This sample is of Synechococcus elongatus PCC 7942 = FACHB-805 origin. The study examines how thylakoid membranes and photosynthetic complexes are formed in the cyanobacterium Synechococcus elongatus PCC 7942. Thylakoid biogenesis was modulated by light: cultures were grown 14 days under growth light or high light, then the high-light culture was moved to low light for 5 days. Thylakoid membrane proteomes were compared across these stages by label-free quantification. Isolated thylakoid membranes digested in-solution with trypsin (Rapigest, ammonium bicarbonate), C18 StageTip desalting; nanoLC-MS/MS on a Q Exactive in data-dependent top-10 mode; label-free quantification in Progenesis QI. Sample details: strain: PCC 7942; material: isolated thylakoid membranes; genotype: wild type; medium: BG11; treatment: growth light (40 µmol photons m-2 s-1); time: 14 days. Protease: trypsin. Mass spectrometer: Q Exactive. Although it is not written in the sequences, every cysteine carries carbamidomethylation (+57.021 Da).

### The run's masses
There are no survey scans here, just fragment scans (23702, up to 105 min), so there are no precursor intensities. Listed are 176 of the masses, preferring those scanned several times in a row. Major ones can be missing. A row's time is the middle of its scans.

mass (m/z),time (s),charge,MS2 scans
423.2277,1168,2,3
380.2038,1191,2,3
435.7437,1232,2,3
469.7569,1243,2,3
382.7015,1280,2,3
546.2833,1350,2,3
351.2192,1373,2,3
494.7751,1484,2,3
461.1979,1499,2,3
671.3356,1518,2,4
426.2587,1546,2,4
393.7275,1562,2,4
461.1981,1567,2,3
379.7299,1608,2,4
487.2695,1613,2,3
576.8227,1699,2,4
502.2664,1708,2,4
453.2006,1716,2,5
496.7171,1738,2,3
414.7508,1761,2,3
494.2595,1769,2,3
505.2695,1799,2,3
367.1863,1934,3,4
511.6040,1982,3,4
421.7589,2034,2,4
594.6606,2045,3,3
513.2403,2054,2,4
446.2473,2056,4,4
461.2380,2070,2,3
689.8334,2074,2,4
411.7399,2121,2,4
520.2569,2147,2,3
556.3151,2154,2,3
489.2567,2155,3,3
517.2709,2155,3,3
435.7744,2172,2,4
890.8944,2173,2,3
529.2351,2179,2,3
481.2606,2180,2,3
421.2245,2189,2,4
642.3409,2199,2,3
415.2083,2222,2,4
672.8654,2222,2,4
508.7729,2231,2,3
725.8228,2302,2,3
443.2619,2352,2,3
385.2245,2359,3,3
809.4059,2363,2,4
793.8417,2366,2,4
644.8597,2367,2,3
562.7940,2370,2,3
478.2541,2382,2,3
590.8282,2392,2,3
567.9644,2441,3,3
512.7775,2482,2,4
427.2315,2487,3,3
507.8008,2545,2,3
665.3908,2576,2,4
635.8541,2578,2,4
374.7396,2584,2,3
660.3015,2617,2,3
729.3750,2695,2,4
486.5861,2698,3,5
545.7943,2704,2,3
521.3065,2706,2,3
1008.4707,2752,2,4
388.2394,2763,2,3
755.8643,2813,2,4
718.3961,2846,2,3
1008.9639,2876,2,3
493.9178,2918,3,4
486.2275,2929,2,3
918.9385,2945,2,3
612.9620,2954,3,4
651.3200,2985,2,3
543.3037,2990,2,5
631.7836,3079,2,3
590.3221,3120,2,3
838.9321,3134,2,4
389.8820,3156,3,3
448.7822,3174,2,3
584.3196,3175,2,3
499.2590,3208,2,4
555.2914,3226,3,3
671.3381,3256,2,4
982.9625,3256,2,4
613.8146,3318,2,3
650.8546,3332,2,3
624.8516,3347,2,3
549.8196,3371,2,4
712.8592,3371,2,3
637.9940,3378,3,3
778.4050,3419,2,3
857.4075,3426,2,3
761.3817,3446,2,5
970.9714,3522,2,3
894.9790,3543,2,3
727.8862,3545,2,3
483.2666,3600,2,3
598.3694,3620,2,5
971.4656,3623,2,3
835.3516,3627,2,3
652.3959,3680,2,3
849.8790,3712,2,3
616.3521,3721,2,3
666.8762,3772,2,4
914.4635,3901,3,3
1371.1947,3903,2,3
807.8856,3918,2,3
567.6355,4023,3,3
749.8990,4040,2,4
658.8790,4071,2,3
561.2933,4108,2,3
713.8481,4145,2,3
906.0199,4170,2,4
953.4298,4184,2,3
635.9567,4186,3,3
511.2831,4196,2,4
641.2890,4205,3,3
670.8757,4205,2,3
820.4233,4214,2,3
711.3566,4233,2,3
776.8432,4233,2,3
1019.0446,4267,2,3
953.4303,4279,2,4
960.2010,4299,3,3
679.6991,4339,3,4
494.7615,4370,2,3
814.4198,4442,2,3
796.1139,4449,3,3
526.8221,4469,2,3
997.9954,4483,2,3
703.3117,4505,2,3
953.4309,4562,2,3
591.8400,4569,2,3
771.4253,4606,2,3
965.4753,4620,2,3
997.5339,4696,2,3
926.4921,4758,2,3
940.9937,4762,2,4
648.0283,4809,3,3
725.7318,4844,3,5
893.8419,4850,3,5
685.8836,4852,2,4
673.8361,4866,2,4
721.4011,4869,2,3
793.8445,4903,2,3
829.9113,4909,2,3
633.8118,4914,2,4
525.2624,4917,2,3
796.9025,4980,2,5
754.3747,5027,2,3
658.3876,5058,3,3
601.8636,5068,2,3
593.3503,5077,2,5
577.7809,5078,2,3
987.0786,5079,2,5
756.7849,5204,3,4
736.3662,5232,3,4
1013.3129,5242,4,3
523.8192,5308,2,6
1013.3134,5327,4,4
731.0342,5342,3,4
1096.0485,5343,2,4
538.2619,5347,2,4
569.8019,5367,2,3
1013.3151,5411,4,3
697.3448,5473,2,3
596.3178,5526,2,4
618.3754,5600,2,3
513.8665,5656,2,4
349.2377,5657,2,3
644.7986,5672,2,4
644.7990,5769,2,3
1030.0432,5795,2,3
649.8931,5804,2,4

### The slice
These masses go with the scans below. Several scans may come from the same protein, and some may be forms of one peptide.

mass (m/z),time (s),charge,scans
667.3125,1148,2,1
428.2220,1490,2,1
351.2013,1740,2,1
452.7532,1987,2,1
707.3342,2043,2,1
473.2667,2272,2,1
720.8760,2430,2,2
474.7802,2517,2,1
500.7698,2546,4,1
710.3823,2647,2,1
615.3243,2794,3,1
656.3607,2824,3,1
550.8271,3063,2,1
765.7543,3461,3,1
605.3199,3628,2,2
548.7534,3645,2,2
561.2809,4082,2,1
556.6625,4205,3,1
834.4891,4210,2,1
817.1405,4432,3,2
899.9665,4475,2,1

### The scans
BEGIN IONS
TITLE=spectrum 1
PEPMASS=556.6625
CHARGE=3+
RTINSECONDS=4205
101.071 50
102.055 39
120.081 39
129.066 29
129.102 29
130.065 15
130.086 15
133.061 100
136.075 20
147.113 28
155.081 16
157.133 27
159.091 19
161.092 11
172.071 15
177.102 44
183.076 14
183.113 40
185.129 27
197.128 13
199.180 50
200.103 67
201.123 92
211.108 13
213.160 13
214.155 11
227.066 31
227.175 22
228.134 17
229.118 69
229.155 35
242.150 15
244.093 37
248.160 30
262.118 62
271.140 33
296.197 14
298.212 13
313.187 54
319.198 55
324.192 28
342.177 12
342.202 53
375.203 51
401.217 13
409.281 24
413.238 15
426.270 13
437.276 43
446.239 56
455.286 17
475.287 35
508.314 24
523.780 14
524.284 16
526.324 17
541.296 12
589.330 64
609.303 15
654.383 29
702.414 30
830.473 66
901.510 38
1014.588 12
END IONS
Plausible peptides:
1. EVLIAQIAGAINGVATK (prob. 99%)
From: Large ribosomal subunit protein uL10 (rplJ, Q31QK5)
Annotated peaks: 147.113 -> y1+ | 248.160 -> y2+ | 319.198 -> y3+ | 475.287 -> y5+ | 589.330 -> y6+ | 702.414 -> y7+ | 830.473 -> y9+ | 901.510 -> y10+ | 1014.588 -> y11+ | 229.118 -> b2+ | 342.202 -> b3+ | 455.286 -> b4+ | 526.324 -> b5+ | 654.383 -> b6+ | 129.102 -> y1-H2O+ | 130.086 -> y1-NH3+ | 211.108 -> b2-H2O+ | 324.192 -> b3-H2O+ | 437.276 -> b4-H2O+ | 508.314 -> b5-H2O+ | 102.055 -> a1+ | 201.123 -> a2+ | 200.103 -> AGA internal | 228.134 -> GVA internal | 242.150 -> IAG internal | 271.140 -> NGV internal | 298.212 -> LIA internal | 313.187 -> IAQ internal | 342.177 -> NGVA internal | 426.270 -> LIAQ internal | 101.071 -> immonium Q

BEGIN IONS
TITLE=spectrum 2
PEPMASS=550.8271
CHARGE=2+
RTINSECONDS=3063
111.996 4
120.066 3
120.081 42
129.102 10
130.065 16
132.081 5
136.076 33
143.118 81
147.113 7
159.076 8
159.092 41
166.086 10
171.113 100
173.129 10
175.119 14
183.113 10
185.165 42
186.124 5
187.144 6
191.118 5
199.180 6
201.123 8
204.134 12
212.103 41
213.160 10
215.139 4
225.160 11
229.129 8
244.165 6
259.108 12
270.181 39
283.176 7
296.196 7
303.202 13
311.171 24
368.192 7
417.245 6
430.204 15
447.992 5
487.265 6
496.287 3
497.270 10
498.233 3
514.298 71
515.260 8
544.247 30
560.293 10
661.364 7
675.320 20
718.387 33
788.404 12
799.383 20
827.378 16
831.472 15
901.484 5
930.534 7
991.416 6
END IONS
Plausible peptides:
1. AVVIGFPNVGK (prob. 99%)
From: Ribosome biogenesis GTPase A (Synpcc7942_1114, Q31P75)
Annotated peaks: 147.113 -> y1+ | 204.134 -> y2+ | 303.202 -> y3+ | 417.245 -> y4+ | 514.298 -> y5+ | 661.364 -> y6+ | 718.387 -> y7+ | 831.472 -> y8+ | 930.534 -> y9+ | 171.113 -> b2+ | 270.181 -> b3+ | 129.102 -> y1-H2O+ | 186.124 -> y2-H2O+ | 497.270 -> y5-NH3+ | 143.118 -> a2+ | 185.165 -> VI-CO internal | 212.103 -> PN internal | 213.160 -> VI internal | 311.171 -> PNV internal | 368.192 -> PNVG internal | 120.081 -> immonium F

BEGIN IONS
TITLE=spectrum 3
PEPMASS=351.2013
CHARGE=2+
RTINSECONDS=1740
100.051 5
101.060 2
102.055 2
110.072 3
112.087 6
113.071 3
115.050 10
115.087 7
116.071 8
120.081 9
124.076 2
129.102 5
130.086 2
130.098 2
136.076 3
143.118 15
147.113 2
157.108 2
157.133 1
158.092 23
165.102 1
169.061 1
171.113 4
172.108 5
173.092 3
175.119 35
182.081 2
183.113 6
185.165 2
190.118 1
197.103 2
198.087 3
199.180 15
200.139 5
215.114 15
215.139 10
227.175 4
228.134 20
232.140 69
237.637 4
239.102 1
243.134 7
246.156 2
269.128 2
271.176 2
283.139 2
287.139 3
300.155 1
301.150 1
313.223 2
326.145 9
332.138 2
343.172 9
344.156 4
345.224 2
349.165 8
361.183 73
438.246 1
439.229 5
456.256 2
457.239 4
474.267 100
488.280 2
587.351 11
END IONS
Plausible peptides:
1. GGLLEGR (prob. 99%)
From: Large ribosomal subunit protein uL10 (rplJ, Q31QK5)
Annotated peaks: 175.119 -> y1+ | 232.140 -> y2+ | 361.183 -> y3+ | 474.267 -> y4+ | 237.637 -> y4++ | 587.351 -> y5+ | 115.050 -> b2+ | 228.134 -> b3+ | 157.108 -> y1-H2O+ | 158.092 -> y1-NH3+ | 215.114 -> y2-NH3+ | 343.172 -> y3-H2O+ | 344.156 -> y3-NH3+ | 456.256 -> y4-H2O+ | 457.239 -> y4-NH3+ | 200.139 -> a3+ | 143.118 -> GL-CO internal | 171.113 -> GL internal | 199.180 -> LL-CO internal | 215.139 -> LE-CO internal | 227.175 -> LL internal | 243.134 -> LE internal | 300.155 -> LEG internal | 102.055 -> immonium E | 112.087 -> immonium R-NH3

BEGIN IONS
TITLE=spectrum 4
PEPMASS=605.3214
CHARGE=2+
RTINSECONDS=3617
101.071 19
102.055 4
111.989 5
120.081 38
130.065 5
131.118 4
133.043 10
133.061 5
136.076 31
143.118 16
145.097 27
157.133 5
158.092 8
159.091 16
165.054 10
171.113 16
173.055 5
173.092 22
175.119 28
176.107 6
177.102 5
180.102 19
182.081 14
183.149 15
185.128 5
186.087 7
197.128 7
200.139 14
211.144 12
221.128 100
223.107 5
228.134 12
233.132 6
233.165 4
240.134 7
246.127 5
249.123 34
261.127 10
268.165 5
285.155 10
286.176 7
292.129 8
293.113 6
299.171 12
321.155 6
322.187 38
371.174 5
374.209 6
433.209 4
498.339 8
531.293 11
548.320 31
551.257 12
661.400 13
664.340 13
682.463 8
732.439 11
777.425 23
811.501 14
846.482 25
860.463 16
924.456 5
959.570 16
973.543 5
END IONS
Plausible peptides:
1. TALM(+15.99)LLNDFR (prob. 99%)
From: Ribosome biogenesis GTPase A (Synpcc7942_1114, Q31P75)
Annotated peaks: 175.119 -> y1+ | 322.187 -> y2+ | 551.257 -> y4+ | 664.340 -> y5+ | 777.425 -> y6+ | 924.456 -> y7+ | 173.092 -> b2+ | 286.176 -> b3+ | 433.209 -> b4+ | 158.092 -> y1-NH3+ | 860.463 -> y7-CH4SO+ | 973.543 -> y8-CH4SO+ | 268.165 -> b3-H2O+ | 145.097 -> a2+ | 374.209 -> LM(+15.99)L internal | 120.081 -> immonium F
Further peaks fit a co-eluting peptide: TFINALPIYR [z=2] - 249.123 -> b2+ | 548.320 -> y4+ | 661.400 -> y5+ | 732.439 -> y6+ | 846.482 -> y7+ | 959.570 -> y8+

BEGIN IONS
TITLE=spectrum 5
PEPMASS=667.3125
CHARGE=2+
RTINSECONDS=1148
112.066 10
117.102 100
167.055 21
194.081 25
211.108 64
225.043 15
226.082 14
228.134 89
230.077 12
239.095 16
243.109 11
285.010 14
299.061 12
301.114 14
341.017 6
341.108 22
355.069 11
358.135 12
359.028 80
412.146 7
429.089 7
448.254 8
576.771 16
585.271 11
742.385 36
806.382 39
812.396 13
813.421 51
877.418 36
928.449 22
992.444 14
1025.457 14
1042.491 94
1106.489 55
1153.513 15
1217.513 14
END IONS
Plausible peptides:
1. VQNDAGARPTM(+15.99)AS (prob. 99%)
From: Uncharacterized protein (Synpcc7942_1434, Q31NA5)
Annotated peaks: 806.382 -> y8+ | 877.418 -> y9+ | 992.444 -> y10+ | 1106.489 -> y11+ | 228.134 -> b2+ | 812.396 -> b8+ | 742.385 -> y8-CH4SO+ | 813.421 -> y9-CH4SO+ | 928.449 -> y10-CH4SO+ | 1042.491 -> y11-CH4SO+ | 1217.513 -> y12-NH3+ | 211.108 -> b2-NH3+ | 301.114 -> NDA internal | 358.135 -> QND internal

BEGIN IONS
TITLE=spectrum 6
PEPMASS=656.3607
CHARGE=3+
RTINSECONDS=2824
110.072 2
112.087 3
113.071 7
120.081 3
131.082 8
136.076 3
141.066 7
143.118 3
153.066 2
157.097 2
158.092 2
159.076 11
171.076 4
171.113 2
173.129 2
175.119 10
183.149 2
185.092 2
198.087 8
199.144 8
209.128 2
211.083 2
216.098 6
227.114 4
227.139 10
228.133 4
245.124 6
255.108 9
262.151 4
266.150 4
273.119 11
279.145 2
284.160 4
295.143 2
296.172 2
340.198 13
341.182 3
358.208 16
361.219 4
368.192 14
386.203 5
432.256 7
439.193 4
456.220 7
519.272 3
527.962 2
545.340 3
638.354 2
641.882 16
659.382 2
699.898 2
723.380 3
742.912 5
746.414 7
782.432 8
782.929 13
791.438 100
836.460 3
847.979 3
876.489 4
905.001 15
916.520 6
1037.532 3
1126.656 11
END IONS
Plausible peptides:
1. GTGGLPSDRPIGISNLAVSR (prob. 99%)
From: Uncharacterized protein (Synpcc7942_1434, Q31NA5)
Annotated peaks: 175.119 -> y1+ | 262.151 -> y2+ | 361.219 -> y3+ | 432.256 -> y4+ | 545.340 -> y5+ | 659.382 -> y6+ | 746.414 -> y7+ | 916.520 -> y9+ | 1126.656 -> y11+ | 641.882 -> y12++ | 742.912 -> y14++ | 791.438 -> y15++ | 847.979 -> y16++ | 876.489 -> y17++ | 905.001 -> y18++ | 159.076 -> b2+ | 216.098 -> b3+ | 273.119 -> b4+ | 386.203 -> b5+ | 158.092 -> y1-NH3+ | 245.124 -> y2-NH3+ | 782.432 -> y15-H2O++ | 782.929 -> y15-NH3++ | 141.066 -> b2-H2O+ | 198.087 -> b3-H2O+ | 255.108 -> b4-H2O+ | 368.192 -> b5-H2O+ | 131.082 -> a2+ | 358.208 -> a5+ | 143.118 -> GL-CO internal | 157.097 -> PS-CO internal | 171.113 -> GL internal | 185.092 -> PS internal | 228.133 -> NL internal | 456.220 -> PSDR internal | 112.087 -> immonium R-NH3

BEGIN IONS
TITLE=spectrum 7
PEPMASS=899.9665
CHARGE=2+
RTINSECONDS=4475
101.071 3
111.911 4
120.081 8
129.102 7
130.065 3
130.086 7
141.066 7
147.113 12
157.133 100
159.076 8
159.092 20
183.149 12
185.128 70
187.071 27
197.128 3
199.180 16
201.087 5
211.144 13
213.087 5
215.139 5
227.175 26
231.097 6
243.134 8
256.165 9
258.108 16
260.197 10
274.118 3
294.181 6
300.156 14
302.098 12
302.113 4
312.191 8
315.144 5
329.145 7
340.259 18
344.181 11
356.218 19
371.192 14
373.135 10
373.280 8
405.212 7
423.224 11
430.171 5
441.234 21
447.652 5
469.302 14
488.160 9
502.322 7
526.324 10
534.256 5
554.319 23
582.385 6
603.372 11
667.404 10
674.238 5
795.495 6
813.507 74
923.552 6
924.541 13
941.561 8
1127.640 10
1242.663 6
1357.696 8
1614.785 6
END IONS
Plausible peptides:
1. AIADADDWQPLTELLK (prob. 99%)
From: Large ribosomal subunit protein uL10 (rplJ, Q31QK5)
Annotated peaks: 147.113 -> y1+ | 260.197 -> y2+ | 373.280 -> y3+ | 502.322 -> y4+ | 603.372 -> y5+ | 813.507 -> y7+ | 941.561 -> y8+ | 1127.640 -> y9+ | 1242.663 -> y10+ | 1357.696 -> y11+ | 1614.785 -> y14+ | 185.128 -> b2+ | 256.165 -> b3+ | 371.192 -> b4+ | 129.102 -> y1-H2O+ | 130.086 -> y1-NH3+ | 795.495 -> y7-H2O+ | 923.552 -> y8-H2O+ | 924.541 -> y8-NH3+ | 157.133 -> a2+ | 159.076 -> AD-CO internal | 183.149 -> PL-CO internal | 187.071 -> AD internal | 197.128 -> LT-H2O internal | 199.180 -> LL-CO internal | 211.144 -> PL internal | 213.087 -> TE-H2O internal | 215.139 -> LT internal | 227.175 -> LL internal | 231.097 -> TE internal | 243.134 -> EL internal | 258.108 -> ADA internal | 274.118 -> DW-CO internal | 294.181 -> PLT-H2O internal | 300.156 -> IAD internal | 302.098 -> DAD internal | 302.113 -> DW internal | 312.191 -> PLT internal | 315.144 -> WQ internal | 344.181 -> LTE internal | 356.218 -> ELL internal | 373.135 -> ADAD internal | 430.171 -> DWQ internal | 441.234 -> PLTE internal | 554.319 -> PLTEL internal | 667.404 -> PLTELL internal | 101.071 -> immonium Q | 159.092 -> immonium W

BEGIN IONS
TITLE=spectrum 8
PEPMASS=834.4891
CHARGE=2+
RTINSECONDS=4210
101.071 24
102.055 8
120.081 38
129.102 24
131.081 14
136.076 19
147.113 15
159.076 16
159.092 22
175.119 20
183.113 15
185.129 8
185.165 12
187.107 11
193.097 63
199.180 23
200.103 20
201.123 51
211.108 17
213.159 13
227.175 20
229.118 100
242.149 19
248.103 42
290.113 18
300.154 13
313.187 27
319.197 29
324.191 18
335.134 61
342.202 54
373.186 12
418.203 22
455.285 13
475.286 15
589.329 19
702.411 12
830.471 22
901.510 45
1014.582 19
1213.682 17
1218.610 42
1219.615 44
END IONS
Same neutral mass as scan 1, in a different charge state and at about the same time. Recurring here: that scan's b4+, y1+, y3+, y5+, y6+, y7+, y9+ and y10+.
Plausible peptides:
1. EVLIAQIAGAINGVATK (prob. 99%)
From: Large ribosomal subunit protein uL10 (rplJ, Q31QK5)
Annotated peaks: 147.113 -> y1+ | 319.197 -> y3+ | 475.286 -> y5+ | 589.329 -> y6+ | 702.411 -> y7+ | 830.471 -> y9+ | 901.510 -> y10+ | 1213.682 -> y13+ | 229.118 -> b2+ | 342.202 -> b3+ | 455.285 -> b4+ | 129.102 -> y1-H2O+ | 211.108 -> b2-H2O+ | 324.191 -> b3-H2O+ | 102.055 -> a1+ | 201.123 -> a2+ | 185.129 -> IA internal | 185.165 -> VL-CO internal | 199.180 -> LI-CO internal | 200.103 -> AQ internal | 213.159 -> VL internal | 227.175 -> LI internal | 242.149 -> QI internal | 313.187 -> IAQ internal | 101.071 -> immonium Q

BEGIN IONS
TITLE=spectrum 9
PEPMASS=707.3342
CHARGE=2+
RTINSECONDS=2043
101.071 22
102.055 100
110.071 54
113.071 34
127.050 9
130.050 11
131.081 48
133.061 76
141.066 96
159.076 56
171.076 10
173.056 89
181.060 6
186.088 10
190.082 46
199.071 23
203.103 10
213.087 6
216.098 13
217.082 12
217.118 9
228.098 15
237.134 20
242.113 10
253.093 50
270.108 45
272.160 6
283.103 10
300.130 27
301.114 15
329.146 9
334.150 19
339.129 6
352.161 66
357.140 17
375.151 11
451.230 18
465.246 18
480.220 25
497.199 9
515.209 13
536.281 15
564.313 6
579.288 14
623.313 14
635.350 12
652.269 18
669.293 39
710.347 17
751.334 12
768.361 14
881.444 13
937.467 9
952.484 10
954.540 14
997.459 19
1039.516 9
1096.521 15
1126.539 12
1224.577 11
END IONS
Plausible peptides:
1. GTESSAIVHDVQGN (prob. 99%)
From: Uncharacterized protein (Synpcc7942_1434, Q31NA5)
Annotated peaks: 133.061 -> y1+ | 190.082 -> y2+ | 669.293 -> y6+ | 768.361 -> y7+ | 881.444 -> y8+ | 952.484 -> y9+ | 1039.516 -> y10+ | 1126.539 -> y11+ | 159.076 -> b2+ | 375.151 -> b4+ | 997.459 -> b10+ | 1096.521 -> b11+ | 1224.577 -> b12+ | 173.056 -> y2-NH3+ | 300.130 -> y3-H2O+ | 301.114 -> y3-NH3+ | 652.269 -> y6-NH3+ | 751.334 -> y7-NH3+ | 141.066 -> b2-H2O+ | 270.108 -> b3-H2O+ | 357.140 -> b4-H2O+ | 515.209 -> b6-H2O+ | 131.081 -> a2+ | 186.088 -> QG internal | 199.071 -> ES-H2O internal | 217.082 -> ES internal | 237.134 -> VH internal | 253.093 -> HD internal | 272.160 -> SAI internal | 352.161 -> VHD internal | 451.230 -> VHDV internal | 465.246 -> IVHD internal | 480.220 -> HDVQ internal | 101.071 -> immonium Q | 102.055 -> immonium E | 110.071 -> immonium H

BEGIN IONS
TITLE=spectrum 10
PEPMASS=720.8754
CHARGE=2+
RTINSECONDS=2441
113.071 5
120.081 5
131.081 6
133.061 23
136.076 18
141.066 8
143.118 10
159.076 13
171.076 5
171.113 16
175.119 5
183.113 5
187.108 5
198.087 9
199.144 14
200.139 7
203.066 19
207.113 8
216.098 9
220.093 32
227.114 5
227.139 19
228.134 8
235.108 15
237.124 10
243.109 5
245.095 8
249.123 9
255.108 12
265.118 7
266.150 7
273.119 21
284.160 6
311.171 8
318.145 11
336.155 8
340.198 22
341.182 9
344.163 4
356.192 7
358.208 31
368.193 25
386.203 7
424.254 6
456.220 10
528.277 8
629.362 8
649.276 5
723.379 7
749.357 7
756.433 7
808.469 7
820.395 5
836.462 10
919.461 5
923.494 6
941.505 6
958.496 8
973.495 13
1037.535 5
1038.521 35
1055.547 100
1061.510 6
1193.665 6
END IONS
Against scan 6, the neutral mass is about 526.32 Da lighter. The peaks in common include that scan's b2+, b3+, b4+ and b5+. Moved by the same mass, divided by the ion's charge: scan 6's y6+ to 133.061 (y1+ here), y7+ to 220.093 (y2+ here), y15++ to 528.277 (y10++ here).
Plausible peptides:
1. GTGGLPSDRPIGISN (prob. 99%)
From: Uncharacterized protein (Synpcc7942_1434, Q31NA5)
Annotated peaks: 133.061 -> y1+ | 220.093 -> y2+ | 756.433 -> y7+ | 958.496 -> y9+ | 1055.547 -> y10+ | 528.277 -> y10++ | 159.076 -> b2+ | 216.098 -> b3+ | 273.119 -> b4+ | 386.203 -> b5+ | 203.066 -> y2-NH3+ | 1037.535 -> y10-H2O+ | 1038.521 -> y10-NH3+ | 141.066 -> b2-H2O+ | 198.087 -> b3-H2O+ | 255.108 -> b4-H2O+ | 368.193 -> b5-H2O+ | 131.081 -> a2+ | 358.208 -> a5+ | 143.118 -> GL-CO internal | 171.113 -> GL internal | 228.134 -> GGL internal | 456.220 -> PSDR internal

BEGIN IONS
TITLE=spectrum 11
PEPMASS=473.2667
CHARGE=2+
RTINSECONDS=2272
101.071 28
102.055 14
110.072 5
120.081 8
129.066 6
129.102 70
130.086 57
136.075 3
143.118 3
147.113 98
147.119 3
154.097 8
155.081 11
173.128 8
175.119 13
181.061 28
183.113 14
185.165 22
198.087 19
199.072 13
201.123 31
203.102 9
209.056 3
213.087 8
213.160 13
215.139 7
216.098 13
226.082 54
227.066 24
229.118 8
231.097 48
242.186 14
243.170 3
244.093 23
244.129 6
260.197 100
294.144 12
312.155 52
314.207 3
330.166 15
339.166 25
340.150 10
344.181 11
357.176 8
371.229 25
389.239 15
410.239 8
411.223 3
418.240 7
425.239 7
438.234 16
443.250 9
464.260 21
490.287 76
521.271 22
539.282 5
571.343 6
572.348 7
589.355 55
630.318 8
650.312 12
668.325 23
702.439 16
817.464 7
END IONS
Plausible peptides:
1. QDIVTELK (prob. 99%)
From: Large ribosomal subunit protein uL10 (rplJ, Q31QK5)
Annotated peaks: 147.113 -> y1+ | 260.197 -> y2+ | 389.239 -> y3+ | 490.287 -> y4+ | 589.355 -> y5+ | 702.439 -> y6+ | 817.464 -> y7+ | 244.093 -> b2+ | 357.176 -> b3+ | 129.102 -> y1-H2O+ | 130.086 -> y1-NH3+ | 242.186 -> y2-H2O+ | 243.170 -> y2-NH3+ | 371.229 -> y3-H2O+ | 571.343 -> y5-H2O+ | 226.082 -> b2-H2O+ | 227.066 -> b2-NH3+ | 339.166 -> b3-H2O+ | 340.150 -> b3-NH3+ | 438.234 -> b4-H2O+ | 539.282 -> b5-H2O+ | 668.325 -> b6-H2O+ | 101.071 -> a1+ | 216.098 -> a2+ | 464.260 -> parent-H2O++ | 173.128 -> VT-CO internal | 183.113 -> VT-H2O internal | 185.165 -> IV-CO internal | 201.123 -> VT internal | 203.102 -> TE-CO internal | 213.087 -> TE-H2O internal | 213.160 -> IV internal | 229.118 -> DI internal | 231.097 -> TE internal | 312.155 -> VTE-H2O internal | 314.207 -> IVT internal | 330.166 -> VTE internal | 344.181 -> TEL internal | 443.250 -> IVTE internal | 102.055 -> immonium E

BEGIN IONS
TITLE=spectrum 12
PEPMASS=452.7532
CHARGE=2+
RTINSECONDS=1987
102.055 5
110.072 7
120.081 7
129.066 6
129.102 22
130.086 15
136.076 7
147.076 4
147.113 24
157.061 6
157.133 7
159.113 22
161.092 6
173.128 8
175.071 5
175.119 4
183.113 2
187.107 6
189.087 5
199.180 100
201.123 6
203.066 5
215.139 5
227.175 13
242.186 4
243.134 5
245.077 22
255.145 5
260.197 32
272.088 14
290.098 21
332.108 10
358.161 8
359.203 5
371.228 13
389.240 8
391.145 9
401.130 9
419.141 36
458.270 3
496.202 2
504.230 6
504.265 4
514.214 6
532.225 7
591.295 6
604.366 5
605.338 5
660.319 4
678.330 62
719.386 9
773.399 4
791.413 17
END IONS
Plausible peptides:
1. LLSSDELK (prob. 99%)
From: Large ribosomal subunit protein uL10 (rplJ, Q31QK5)
Annotated peaks: 147.113 -> y1+ | 260.197 -> y2+ | 389.240 -> y3+ | 504.265 -> y4+ | 591.295 -> y5+ | 678.330 -> y6+ | 791.413 -> y7+ | 227.175 -> b2+ | 129.102 -> y1-H2O+ | 130.086 -> y1-NH3+ | 242.186 -> y2-H2O+ | 371.228 -> y3-H2O+ | 660.319 -> y6-H2O+ | 773.399 -> y7-H2O+ | 199.180 -> a2+ | 147.076 -> SS-CO internal | 157.061 -> SS-H2O internal | 173.128 -> LS-CO internal | 175.071 -> SS internal | 183.113 -> LS-H2O internal | 201.123 -> LS internal | 203.066 -> SD internal | 215.139 -> EL-CO internal | 243.134 -> EL internal | 245.077 -> DE internal | 272.088 -> SSD-H2O internal | 290.098 -> SSD internal | 332.108 -> SDE internal | 358.161 -> DEL internal | 419.141 -> SSDE internal | 102.055 -> immonium E

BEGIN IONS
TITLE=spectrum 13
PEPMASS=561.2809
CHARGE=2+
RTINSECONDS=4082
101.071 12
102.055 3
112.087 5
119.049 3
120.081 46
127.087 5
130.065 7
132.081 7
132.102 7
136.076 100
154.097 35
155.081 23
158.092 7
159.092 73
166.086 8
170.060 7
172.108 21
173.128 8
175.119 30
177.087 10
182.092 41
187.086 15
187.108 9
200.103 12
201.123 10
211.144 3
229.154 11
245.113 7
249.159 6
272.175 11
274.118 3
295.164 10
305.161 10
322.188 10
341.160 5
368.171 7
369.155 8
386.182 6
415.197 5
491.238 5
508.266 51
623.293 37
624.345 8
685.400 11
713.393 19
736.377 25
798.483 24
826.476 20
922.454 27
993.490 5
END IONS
Plausible peptides:
1. QAWIDWFR (prob. 99%)
From: Ribosome biogenesis GTPase A (Synpcc7942_1114, Q31P75)
Annotated peaks: 175.119 -> y1+ | 322.188 -> y2+ | 508.266 -> y3+ | 623.293 -> y4+ | 736.377 -> y5+ | 922.454 -> y6+ | 993.490 -> y7+ | 200.103 -> b2+ | 386.182 -> b3+ | 158.092 -> y1-NH3+ | 305.161 -> y2-NH3+ | 491.238 -> y3-NH3+ | 182.092 -> b2-H2O+ | 368.171 -> b3-H2O+ | 369.155 -> b3-NH3+ | 101.071 -> a1+ | 172.108 -> a2+ | 415.197 -> WID internal | 112.087 -> immonium R-NH3 | 120.081 -> immonium F | 159.092 -> immonium W

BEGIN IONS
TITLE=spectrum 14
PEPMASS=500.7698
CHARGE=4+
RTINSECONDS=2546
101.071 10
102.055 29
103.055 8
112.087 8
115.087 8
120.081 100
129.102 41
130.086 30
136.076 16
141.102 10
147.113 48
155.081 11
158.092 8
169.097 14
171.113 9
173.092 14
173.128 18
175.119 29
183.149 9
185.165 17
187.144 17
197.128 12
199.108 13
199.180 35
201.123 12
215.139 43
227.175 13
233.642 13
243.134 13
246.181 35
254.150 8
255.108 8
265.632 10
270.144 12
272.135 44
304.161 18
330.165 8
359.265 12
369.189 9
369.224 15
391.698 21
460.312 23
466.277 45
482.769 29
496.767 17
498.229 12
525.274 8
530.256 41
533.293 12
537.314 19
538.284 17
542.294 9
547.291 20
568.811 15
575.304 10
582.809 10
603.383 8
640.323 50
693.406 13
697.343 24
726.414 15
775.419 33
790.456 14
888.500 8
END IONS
Plausible peptides:
1. RDPEQRPITADNFTIVK (prob. 99%)
From: Uncharacterized protein (Synpcc7942_1434, Q31NA5)
Annotated peaks: 147.113 -> y1+ | 246.181 -> y2+ | 359.265 -> y3+ | 460.312 -> y4+ | 272.135 -> b2+ | 369.189 -> b3+ | 498.229 -> b4+ | 391.698 -> b6++ | 496.767 -> b8++ | 547.291 -> b9++ | 582.809 -> b10++ | 640.323 -> b11++ | 697.343 -> b12++ | 129.102 -> y1-H2O+ | 130.086 -> y1-NH3+ | 255.108 -> b2-NH3+ | 538.284 -> b9-H2O++ | 101.071 -> immonium Q | 102.055 -> immonium E | 112.087 -> immonium R-NH3 | 120.081 -> immonium F

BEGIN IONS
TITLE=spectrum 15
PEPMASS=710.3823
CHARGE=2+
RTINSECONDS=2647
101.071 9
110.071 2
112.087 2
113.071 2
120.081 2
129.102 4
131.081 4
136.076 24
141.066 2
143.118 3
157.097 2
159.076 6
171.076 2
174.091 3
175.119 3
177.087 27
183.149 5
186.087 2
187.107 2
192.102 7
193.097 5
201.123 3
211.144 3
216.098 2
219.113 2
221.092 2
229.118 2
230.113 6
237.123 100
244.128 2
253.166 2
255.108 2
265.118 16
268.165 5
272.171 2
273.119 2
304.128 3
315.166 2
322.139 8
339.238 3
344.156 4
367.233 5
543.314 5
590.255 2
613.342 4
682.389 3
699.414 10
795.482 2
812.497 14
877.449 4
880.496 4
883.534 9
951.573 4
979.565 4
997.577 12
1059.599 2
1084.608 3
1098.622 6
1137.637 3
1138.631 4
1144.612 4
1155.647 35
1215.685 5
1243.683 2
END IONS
Plausible peptides:
1. TYGTNAIRPIGVSA (prob. 99%)
From: Uncharacterized protein (Synpcc7942_1434, Q31NA5)
Annotated peaks: 177.087 -> y2+ | 543.314 -> y6+ | 699.414 -> y7+ | 812.497 -> y8+ | 883.534 -> y9+ | 997.577 -> y10+ | 1098.622 -> y11+ | 1155.647 -> y12+ | 265.118 -> b2+ | 322.139 -> b3+ | 877.449 -> b8+ | 1144.612 -> b11+ | 1243.683 -> b12+ | 159.076 -> y2-H2O+ | 315.166 -> y4-H2O+ | 682.389 -> y7-NH3+ | 979.565 -> y10-H2O+ | 1137.637 -> y12-H2O+ | 304.128 -> b3-H2O+ | 590.255 -> b6-H2O+ | 613.342 -> b12-H2O++ | 237.123 -> a2+ | 1215.685 -> a12+ | 129.102 -> GV-CO internal | 157.097 -> GV internal | 183.149 -> PI-CO internal | 186.087 -> NA internal | 187.107 -> VS internal | 193.097 -> YG-CO internal | 211.144 -> PI internal | 216.098 -> TN internal | 221.092 -> YG internal | 244.128 -> GVS internal | 255.108 -> GTN-H2O internal | 268.165 -> PIG internal | 273.119 -> GTN internal | 344.156 -> GTNA internal | 367.233 -> PIGV internal | 112.087 -> immonium R-NH3 | 136.076 -> immonium Y | 1138.631 -> y12-H2O+ iso1

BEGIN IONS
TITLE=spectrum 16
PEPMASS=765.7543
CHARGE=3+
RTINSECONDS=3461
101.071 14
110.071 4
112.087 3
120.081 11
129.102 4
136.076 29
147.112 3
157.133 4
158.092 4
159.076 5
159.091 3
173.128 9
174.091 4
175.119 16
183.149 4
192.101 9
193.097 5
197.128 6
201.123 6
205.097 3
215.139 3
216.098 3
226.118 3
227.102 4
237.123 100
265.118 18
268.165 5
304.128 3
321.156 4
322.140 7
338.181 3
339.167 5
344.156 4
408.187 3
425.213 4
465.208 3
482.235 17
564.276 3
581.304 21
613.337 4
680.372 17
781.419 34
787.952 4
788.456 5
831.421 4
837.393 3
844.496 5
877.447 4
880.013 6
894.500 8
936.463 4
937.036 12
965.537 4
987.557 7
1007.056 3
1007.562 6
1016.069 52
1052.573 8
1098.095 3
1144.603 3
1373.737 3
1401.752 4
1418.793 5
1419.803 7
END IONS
Compared with scan 15, this peptide measures about 875.49 Da heavier. The peaks in common include that scan's b2+, b3+, b8+ and b11+. Shifted by that mass: scan 15's y2+ to 1052.573 (y10+ here), y6+ to 1418.793 (y14+ here).
Plausible peptides:
1. TYGTNAIRPIGVSAITVVGSYR (prob. 99%)
From: Uncharacterized protein (Synpcc7942_1434, Q31NA5)
Annotated peaks: 175.119 -> y1+ | 338.181 -> y2+ | 425.213 -> y3+ | 482.235 -> y4+ | 581.304 -> y5+ | 680.372 -> y6+ | 781.419 -> y7+ | 894.500 -> y8+ | 965.537 -> y9+ | 1052.573 -> y10+ | 1418.793 -> y14+ | 787.952 -> y15++ | 844.496 -> y16++ | 880.013 -> y17++ | 937.036 -> y18++ | 987.557 -> y19++ | 1016.069 -> y20++ | 265.118 -> b2+ | 322.140 -> b3+ | 877.447 -> b8+ | 1144.603 -> b11+ | 1401.752 -> b14+ | 158.092 -> y1-NH3+ | 321.156 -> y2-NH3+ | 408.187 -> y3-NH3+ | 465.208 -> y4-NH3+ | 564.276 -> y5-NH3+ | 1007.056 -> y20-H2O++ | 1007.562 -> y20-NH3++ | 304.128 -> b3-H2O+ | 613.337 -> b12-H2O++ | 237.123 -> a2+ | 159.076 -> GT internal | 173.128 -> TV-CO internal | 197.128 -> IT-H2O internal | 201.123 -> TV internal | 215.139 -> IT internal | 216.098 -> TN internal | 268.165 -> PIG internal | 344.156 -> GTNA internal | 112.087 -> immonium R-NH3 | 136.076 -> immonium Y | 788.456 -> y15++ iso1 | 1419.803 -> y14+ iso1

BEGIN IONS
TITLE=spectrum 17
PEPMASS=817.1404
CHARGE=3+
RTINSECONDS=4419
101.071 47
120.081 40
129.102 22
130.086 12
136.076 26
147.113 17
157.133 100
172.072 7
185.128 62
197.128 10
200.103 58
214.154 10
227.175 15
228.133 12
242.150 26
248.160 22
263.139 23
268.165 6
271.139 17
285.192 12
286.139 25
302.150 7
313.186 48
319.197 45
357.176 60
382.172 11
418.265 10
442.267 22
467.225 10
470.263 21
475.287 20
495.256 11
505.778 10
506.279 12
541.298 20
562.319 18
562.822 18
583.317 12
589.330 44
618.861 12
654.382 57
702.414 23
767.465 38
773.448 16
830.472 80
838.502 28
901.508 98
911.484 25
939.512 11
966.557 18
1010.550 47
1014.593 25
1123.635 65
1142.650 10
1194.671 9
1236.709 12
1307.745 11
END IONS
Compared with scan 1, this peptide measures about 781.43 Da heavier. Shared peaks include that scan's y2+, y3+, y5+, y6+, y7+, y9+, y10+ and y11+. Shifted by that mass: scan 1's b2+ to 1010.550 (b10+ here), b3+ to 1123.635 (b11+ here), b4+ to 1236.709 (b12+ here), b5+ to 1307.745 (b13+ here).
Plausible peptides:
1. AIGDLPSKEVLIAQIAGAINGVATK (prob. 99%)
From: Large ribosomal subunit protein uL10 (rplJ, Q31QK5)
Annotated peaks: 147.113 -> y1+ | 248.160 -> y2+ | 319.197 -> y3+ | 418.265 -> y4+ | 475.287 -> y5+ | 589.330 -> y6+ | 702.414 -> y7+ | 773.448 -> y8+ | 830.472 -> y9+ | 901.508 -> y10+ | 1014.593 -> y11+ | 1142.650 -> y12+ | 185.128 -> b2+ | 242.150 -> b3+ | 357.176 -> b4+ | 470.263 -> b5+ | 911.484 -> b9+ | 1010.550 -> b10+ | 505.778 -> b10++ | 1123.635 -> b11+ | 562.319 -> b11++ | 1236.709 -> b12+ | 618.861 -> b12++ | 1307.745 -> b13+ | 654.382 -> b13++ | 129.102 -> y1-H2O+ | 130.086 -> y1-NH3+ | 562.822 -> y12-H2O++ | 157.133 -> a2+ | 214.154 -> a3+ | 442.267 -> a5+ | 172.072 -> NG internal | 200.103 -> AQ internal | 227.175 -> LI internal | 228.133 -> IN internal | 271.139 -> NGV internal | 286.139 -> IGD internal | 313.186 -> PSK internal | 541.298 -> PSKEV internal | 101.071 -> immonium Q | 506.279 -> b10++ iso1

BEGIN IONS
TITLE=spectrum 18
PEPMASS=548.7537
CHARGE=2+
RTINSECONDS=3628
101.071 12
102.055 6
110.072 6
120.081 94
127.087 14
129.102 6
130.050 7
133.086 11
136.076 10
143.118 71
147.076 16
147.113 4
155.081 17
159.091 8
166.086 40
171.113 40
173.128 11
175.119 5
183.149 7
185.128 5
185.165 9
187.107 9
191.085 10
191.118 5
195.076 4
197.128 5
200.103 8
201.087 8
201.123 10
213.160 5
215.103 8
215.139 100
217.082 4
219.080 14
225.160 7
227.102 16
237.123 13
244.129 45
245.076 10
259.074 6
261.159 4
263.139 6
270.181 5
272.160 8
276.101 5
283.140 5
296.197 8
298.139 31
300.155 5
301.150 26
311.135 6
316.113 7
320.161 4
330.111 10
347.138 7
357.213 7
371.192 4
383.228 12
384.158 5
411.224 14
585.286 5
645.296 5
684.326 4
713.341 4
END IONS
Plausible peptides:
1. GLVDEAQM(+15.99)AF (prob. 99%)
From: Large ribosomal subunit protein uL10 (rplJ, Q31QK5)
Annotated peaks: 166.086 -> y1+ | 237.123 -> y2+ | 384.158 -> y3+ | 171.113 -> b2+ | 270.181 -> b3+ | 585.286 -> b6+ | 713.341 -> b7+ | 320.161 -> y3-CH4SO+ | 143.118 -> a2+ | 316.113 -> DEA internal | 347.138 -> AQM(+15.99) internal | 101.071 -> immonium Q | 102.055 -> immonium E | 120.081 -> immonium F

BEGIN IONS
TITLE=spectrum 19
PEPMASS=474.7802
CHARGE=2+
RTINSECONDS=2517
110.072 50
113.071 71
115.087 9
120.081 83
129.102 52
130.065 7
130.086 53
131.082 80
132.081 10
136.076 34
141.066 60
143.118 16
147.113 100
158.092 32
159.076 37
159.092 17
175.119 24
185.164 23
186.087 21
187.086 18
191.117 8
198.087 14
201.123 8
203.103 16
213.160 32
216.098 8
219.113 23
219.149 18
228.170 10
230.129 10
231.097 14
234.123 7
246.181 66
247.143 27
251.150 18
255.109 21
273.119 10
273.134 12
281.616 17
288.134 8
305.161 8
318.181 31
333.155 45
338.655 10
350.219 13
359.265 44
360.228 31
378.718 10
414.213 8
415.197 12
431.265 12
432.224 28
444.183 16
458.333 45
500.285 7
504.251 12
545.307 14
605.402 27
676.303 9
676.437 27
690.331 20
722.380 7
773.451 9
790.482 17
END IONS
Plausible peptides:
1. GTNAFVLVK (prob. 99%)
From: Large ribosomal subunit protein uL10 (rplJ, Q31QK5)
Annotated peaks: 147.113 -> y1+ | 246.181 -> y2+ | 359.265 -> y3+ | 458.333 -> y4+ | 605.402 -> y5+ | 676.437 -> y6+ | 790.482 -> y7+ | 159.076 -> b2+ | 273.119 -> b3+ | 129.102 -> y1-H2O+ | 130.086 -> y1-NH3+ | 228.170 -> y2-H2O+ | 773.451 -> y7-NH3+ | 141.066 -> b2-H2O+ | 255.109 -> b3-H2O+ | 131.082 -> a2+ | 158.092 -> NA-CO internal | 185.164 -> VL-CO internal | 186.087 -> NA internal | 191.117 -> AF-CO internal | 198.087 -> TN-H2O internal | 213.160 -> VL internal | 216.098 -> TN internal | 219.113 -> AF internal | 219.149 -> FV-CO internal | 247.143 -> FV internal | 318.181 -> AFV internal | 333.155 -> NAF internal | 360.228 -> FVL internal | 431.265 -> AFVL internal | 432.224 -> NAFV internal | 120.081 -> immonium F

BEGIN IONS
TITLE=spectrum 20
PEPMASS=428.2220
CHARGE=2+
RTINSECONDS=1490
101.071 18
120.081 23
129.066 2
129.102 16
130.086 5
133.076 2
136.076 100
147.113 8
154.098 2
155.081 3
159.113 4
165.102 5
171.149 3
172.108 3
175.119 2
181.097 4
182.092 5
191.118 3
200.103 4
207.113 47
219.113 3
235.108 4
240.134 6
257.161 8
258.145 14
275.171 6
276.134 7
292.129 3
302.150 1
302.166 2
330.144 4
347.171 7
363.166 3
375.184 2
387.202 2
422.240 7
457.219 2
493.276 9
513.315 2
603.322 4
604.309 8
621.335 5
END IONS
Plausible peptides:
1. AYQAFQK (prob. 98%)
From: Large ribosomal subunit protein uL10 (rplJ, Q31QK5)
Annotated peaks: 147.113 -> y1+ | 275.171 -> y2+ | 422.240 -> y3+ | 493.276 -> y4+ | 621.335 -> y5+ | 235.108 -> b2+ | 363.166 -> b3+ | 129.102 -> y1-H2O+ | 130.086 -> y1-NH3+ | 257.161 -> y2-H2O+ | 258.145 -> y2-NH3+ | 604.309 -> y5-NH3+ | 207.113 -> a2+ | 172.108 -> QA-CO internal | 191.118 -> AF-CO internal | 200.103 -> QA internal | 219.113 -> AF internal | 276.134 -> FQ internal | 292.129 -> YQ internal | 347.171 -> QAF internal | 101.071 -> immonium Q | 120.081 -> immonium F | 136.076 -> immonium Y

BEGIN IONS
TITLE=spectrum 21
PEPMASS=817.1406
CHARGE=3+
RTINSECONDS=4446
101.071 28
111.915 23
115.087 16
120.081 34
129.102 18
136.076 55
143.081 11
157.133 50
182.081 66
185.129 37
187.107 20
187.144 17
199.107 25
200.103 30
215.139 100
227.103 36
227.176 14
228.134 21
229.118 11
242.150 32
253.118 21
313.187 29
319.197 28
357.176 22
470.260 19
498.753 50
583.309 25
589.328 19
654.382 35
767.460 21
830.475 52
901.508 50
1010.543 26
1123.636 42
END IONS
Same precursor as scan 17 and at about the same time. Shared peaks include that scan's b5+, b10+, b11+, b13++, y3+, y6+, y9+ and y10+.
Plausible peptides:
1. AIGDLPSKEVLIAQIAGAINGVATK (prob. 90%)
From: Large ribosomal subunit protein uL10 (rplJ, Q31QK5)
Annotated peaks: 319.197 -> y3+ | 589.328 -> y6+ | 830.475 -> y9+ | 901.508 -> y10+ | 185.129 -> b2+ | 242.150 -> b3+ | 357.176 -> b4+ | 470.260 -> b5+ | 1010.543 -> b10+ | 1123.636 -> b11+ | 654.382 -> b13++ | 129.102 -> y1-H2O+ | 157.133 -> a2+ | 200.103 -> AGA internal | 228.134 -> GVA internal | 313.187 -> PSK internal | 101.071 -> immonium Q

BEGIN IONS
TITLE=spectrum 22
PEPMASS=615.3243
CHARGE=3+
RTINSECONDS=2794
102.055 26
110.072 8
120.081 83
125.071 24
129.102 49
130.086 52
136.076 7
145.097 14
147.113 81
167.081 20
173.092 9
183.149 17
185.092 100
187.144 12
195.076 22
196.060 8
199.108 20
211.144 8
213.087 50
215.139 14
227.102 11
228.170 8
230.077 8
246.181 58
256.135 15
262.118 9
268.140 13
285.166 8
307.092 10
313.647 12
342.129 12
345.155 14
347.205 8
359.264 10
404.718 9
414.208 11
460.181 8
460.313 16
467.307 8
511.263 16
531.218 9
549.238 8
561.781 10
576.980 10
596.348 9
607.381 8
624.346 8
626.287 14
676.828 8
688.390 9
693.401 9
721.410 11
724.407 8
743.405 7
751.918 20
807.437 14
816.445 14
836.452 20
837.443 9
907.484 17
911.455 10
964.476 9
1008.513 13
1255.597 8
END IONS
Against scan 14, the neutral mass is about 156.10 Da lighter. Shared peaks include that scan's y1+, y2+, y3+ and y4+. Moved by the same mass, divided by the ion's charge: scan 14's b3+ to 213.087 (b2+ here), b4+ to 342.129 (b3+ here), b6++ to 313.647 (b5++ here).
Plausible peptides:
1. DPEQRPITADNFTIVK (prob. 99%)
From: Uncharacterized protein (Synpcc7942_1434, Q31NA5)
Annotated peaks: 147.113 -> y1+ | 246.181 -> y2+ | 359.264 -> y3+ | 460.313 -> y4+ | 607.381 -> y5+ | 836.452 -> y7+ | 907.484 -> y8+ | 751.918 -> y13++ | 816.445 -> y14++ | 576.980 -> y15+++ | 213.087 -> b2+ | 342.129 -> b3+ | 626.287 -> b5+ | 313.647 -> b5++ | 1008.513 -> b9+ | 129.102 -> y1-H2O+ | 130.086 -> y1-NH3+ | 228.170 -> y2-H2O+ | 743.405 -> y13-NH3++ | 807.437 -> y14-H2O++ | 195.076 -> b2-H2O+ | 185.092 -> a2+ | 145.097 -> TA-CO internal | 173.092 -> TA internal | 183.149 -> PI-CO internal | 187.144 -> IT-CO internal | 199.108 -> PE-CO internal | 211.144 -> PI internal | 215.139 -> IT internal | 227.102 -> PE internal | 230.077 -> DN internal | 262.118 -> NF internal | 285.166 -> QR internal | 414.208 -> EQR internal | 511.263 -> PEQR internal | 102.055 -> immonium E | 120.081 -> immonium F

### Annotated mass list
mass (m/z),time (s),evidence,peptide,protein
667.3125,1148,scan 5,VQNDAGARPTM(+15.99)AS,Uncharacterized protein (Q31NA5)
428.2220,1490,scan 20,AYQAFQK,rplJ
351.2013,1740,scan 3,GGLLEGR,rplJ
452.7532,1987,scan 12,LLSSDELK,rplJ
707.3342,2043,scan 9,GTESSAIVHDVQGN,Uncharacterized protein (Q31NA5)
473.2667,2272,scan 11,QDIVTELK,rplJ
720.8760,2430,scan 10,GTGGLPSDRPIGISN,Uncharacterized protein (Q31NA5)
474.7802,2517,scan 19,GTNAFVLVK,rplJ
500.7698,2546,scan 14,RDPEQRPITADNFTIVK,Uncharacterized protein (Q31NA5)
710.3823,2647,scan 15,TYGTNAIRPIGVSA,Uncharacterized protein (Q31NA5)
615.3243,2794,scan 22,DPEQRPITADNFTIVK,Uncharacterized protein (Q31NA5)
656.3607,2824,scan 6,GTGGLPSDRPIGISNLAVSR,Uncharacterized protein (Q31NA5)
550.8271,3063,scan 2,AVVIGFPNVGK,Ribosome biogenesis GTPase A (Q31P75)
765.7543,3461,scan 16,TYGTNAIRPIGVSAITVVGSYR,Uncharacterized protein (Q31NA5)
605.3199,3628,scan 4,TALM(+15.99)LLNDFR,Ribosome biogenesis GTPase A (Q31P75)
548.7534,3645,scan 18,GLVDEAQM(+15.99)AF,rplJ
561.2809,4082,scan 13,QAWIDWFR,Ribosome biogenesis GTPase A (Q31P75)
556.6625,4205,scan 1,EVLIAQIAGAINGVATK,rplJ
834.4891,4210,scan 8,EVLIAQIAGAINGVATK,rplJ
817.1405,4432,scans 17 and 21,AIGDLPSKEVLIAQIAGAINGVATK,rplJ
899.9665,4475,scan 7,AIADADDWQPLTELLK,rplJ

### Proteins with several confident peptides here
- Scans 1, 3, 7, 8, 11, 12, 17, 18, 19, 20 and 21: 9 peptides of Large ribosomal subunit protein uL10 (rplJ, Q31QK5). These scans cover residues 9-26, 63-87, 96-102 and 111-150 of its 175 residues.
- Scans 2, 4 and 13: 3 peptides of Ribosome biogenesis GTPase A (Synpcc7942_1114, Q31P75). These scans cover residues 72-79, 126-136 and 263-272 of its 287 residues.
- Scans 5, 6, 9, 10, 14, 15, 16 and 22: 8 peptides of Uncharacterized protein (Synpcc7942_1434, Q31NA5). These scans cover residues 77-90 and 96-166 of its 199 residues.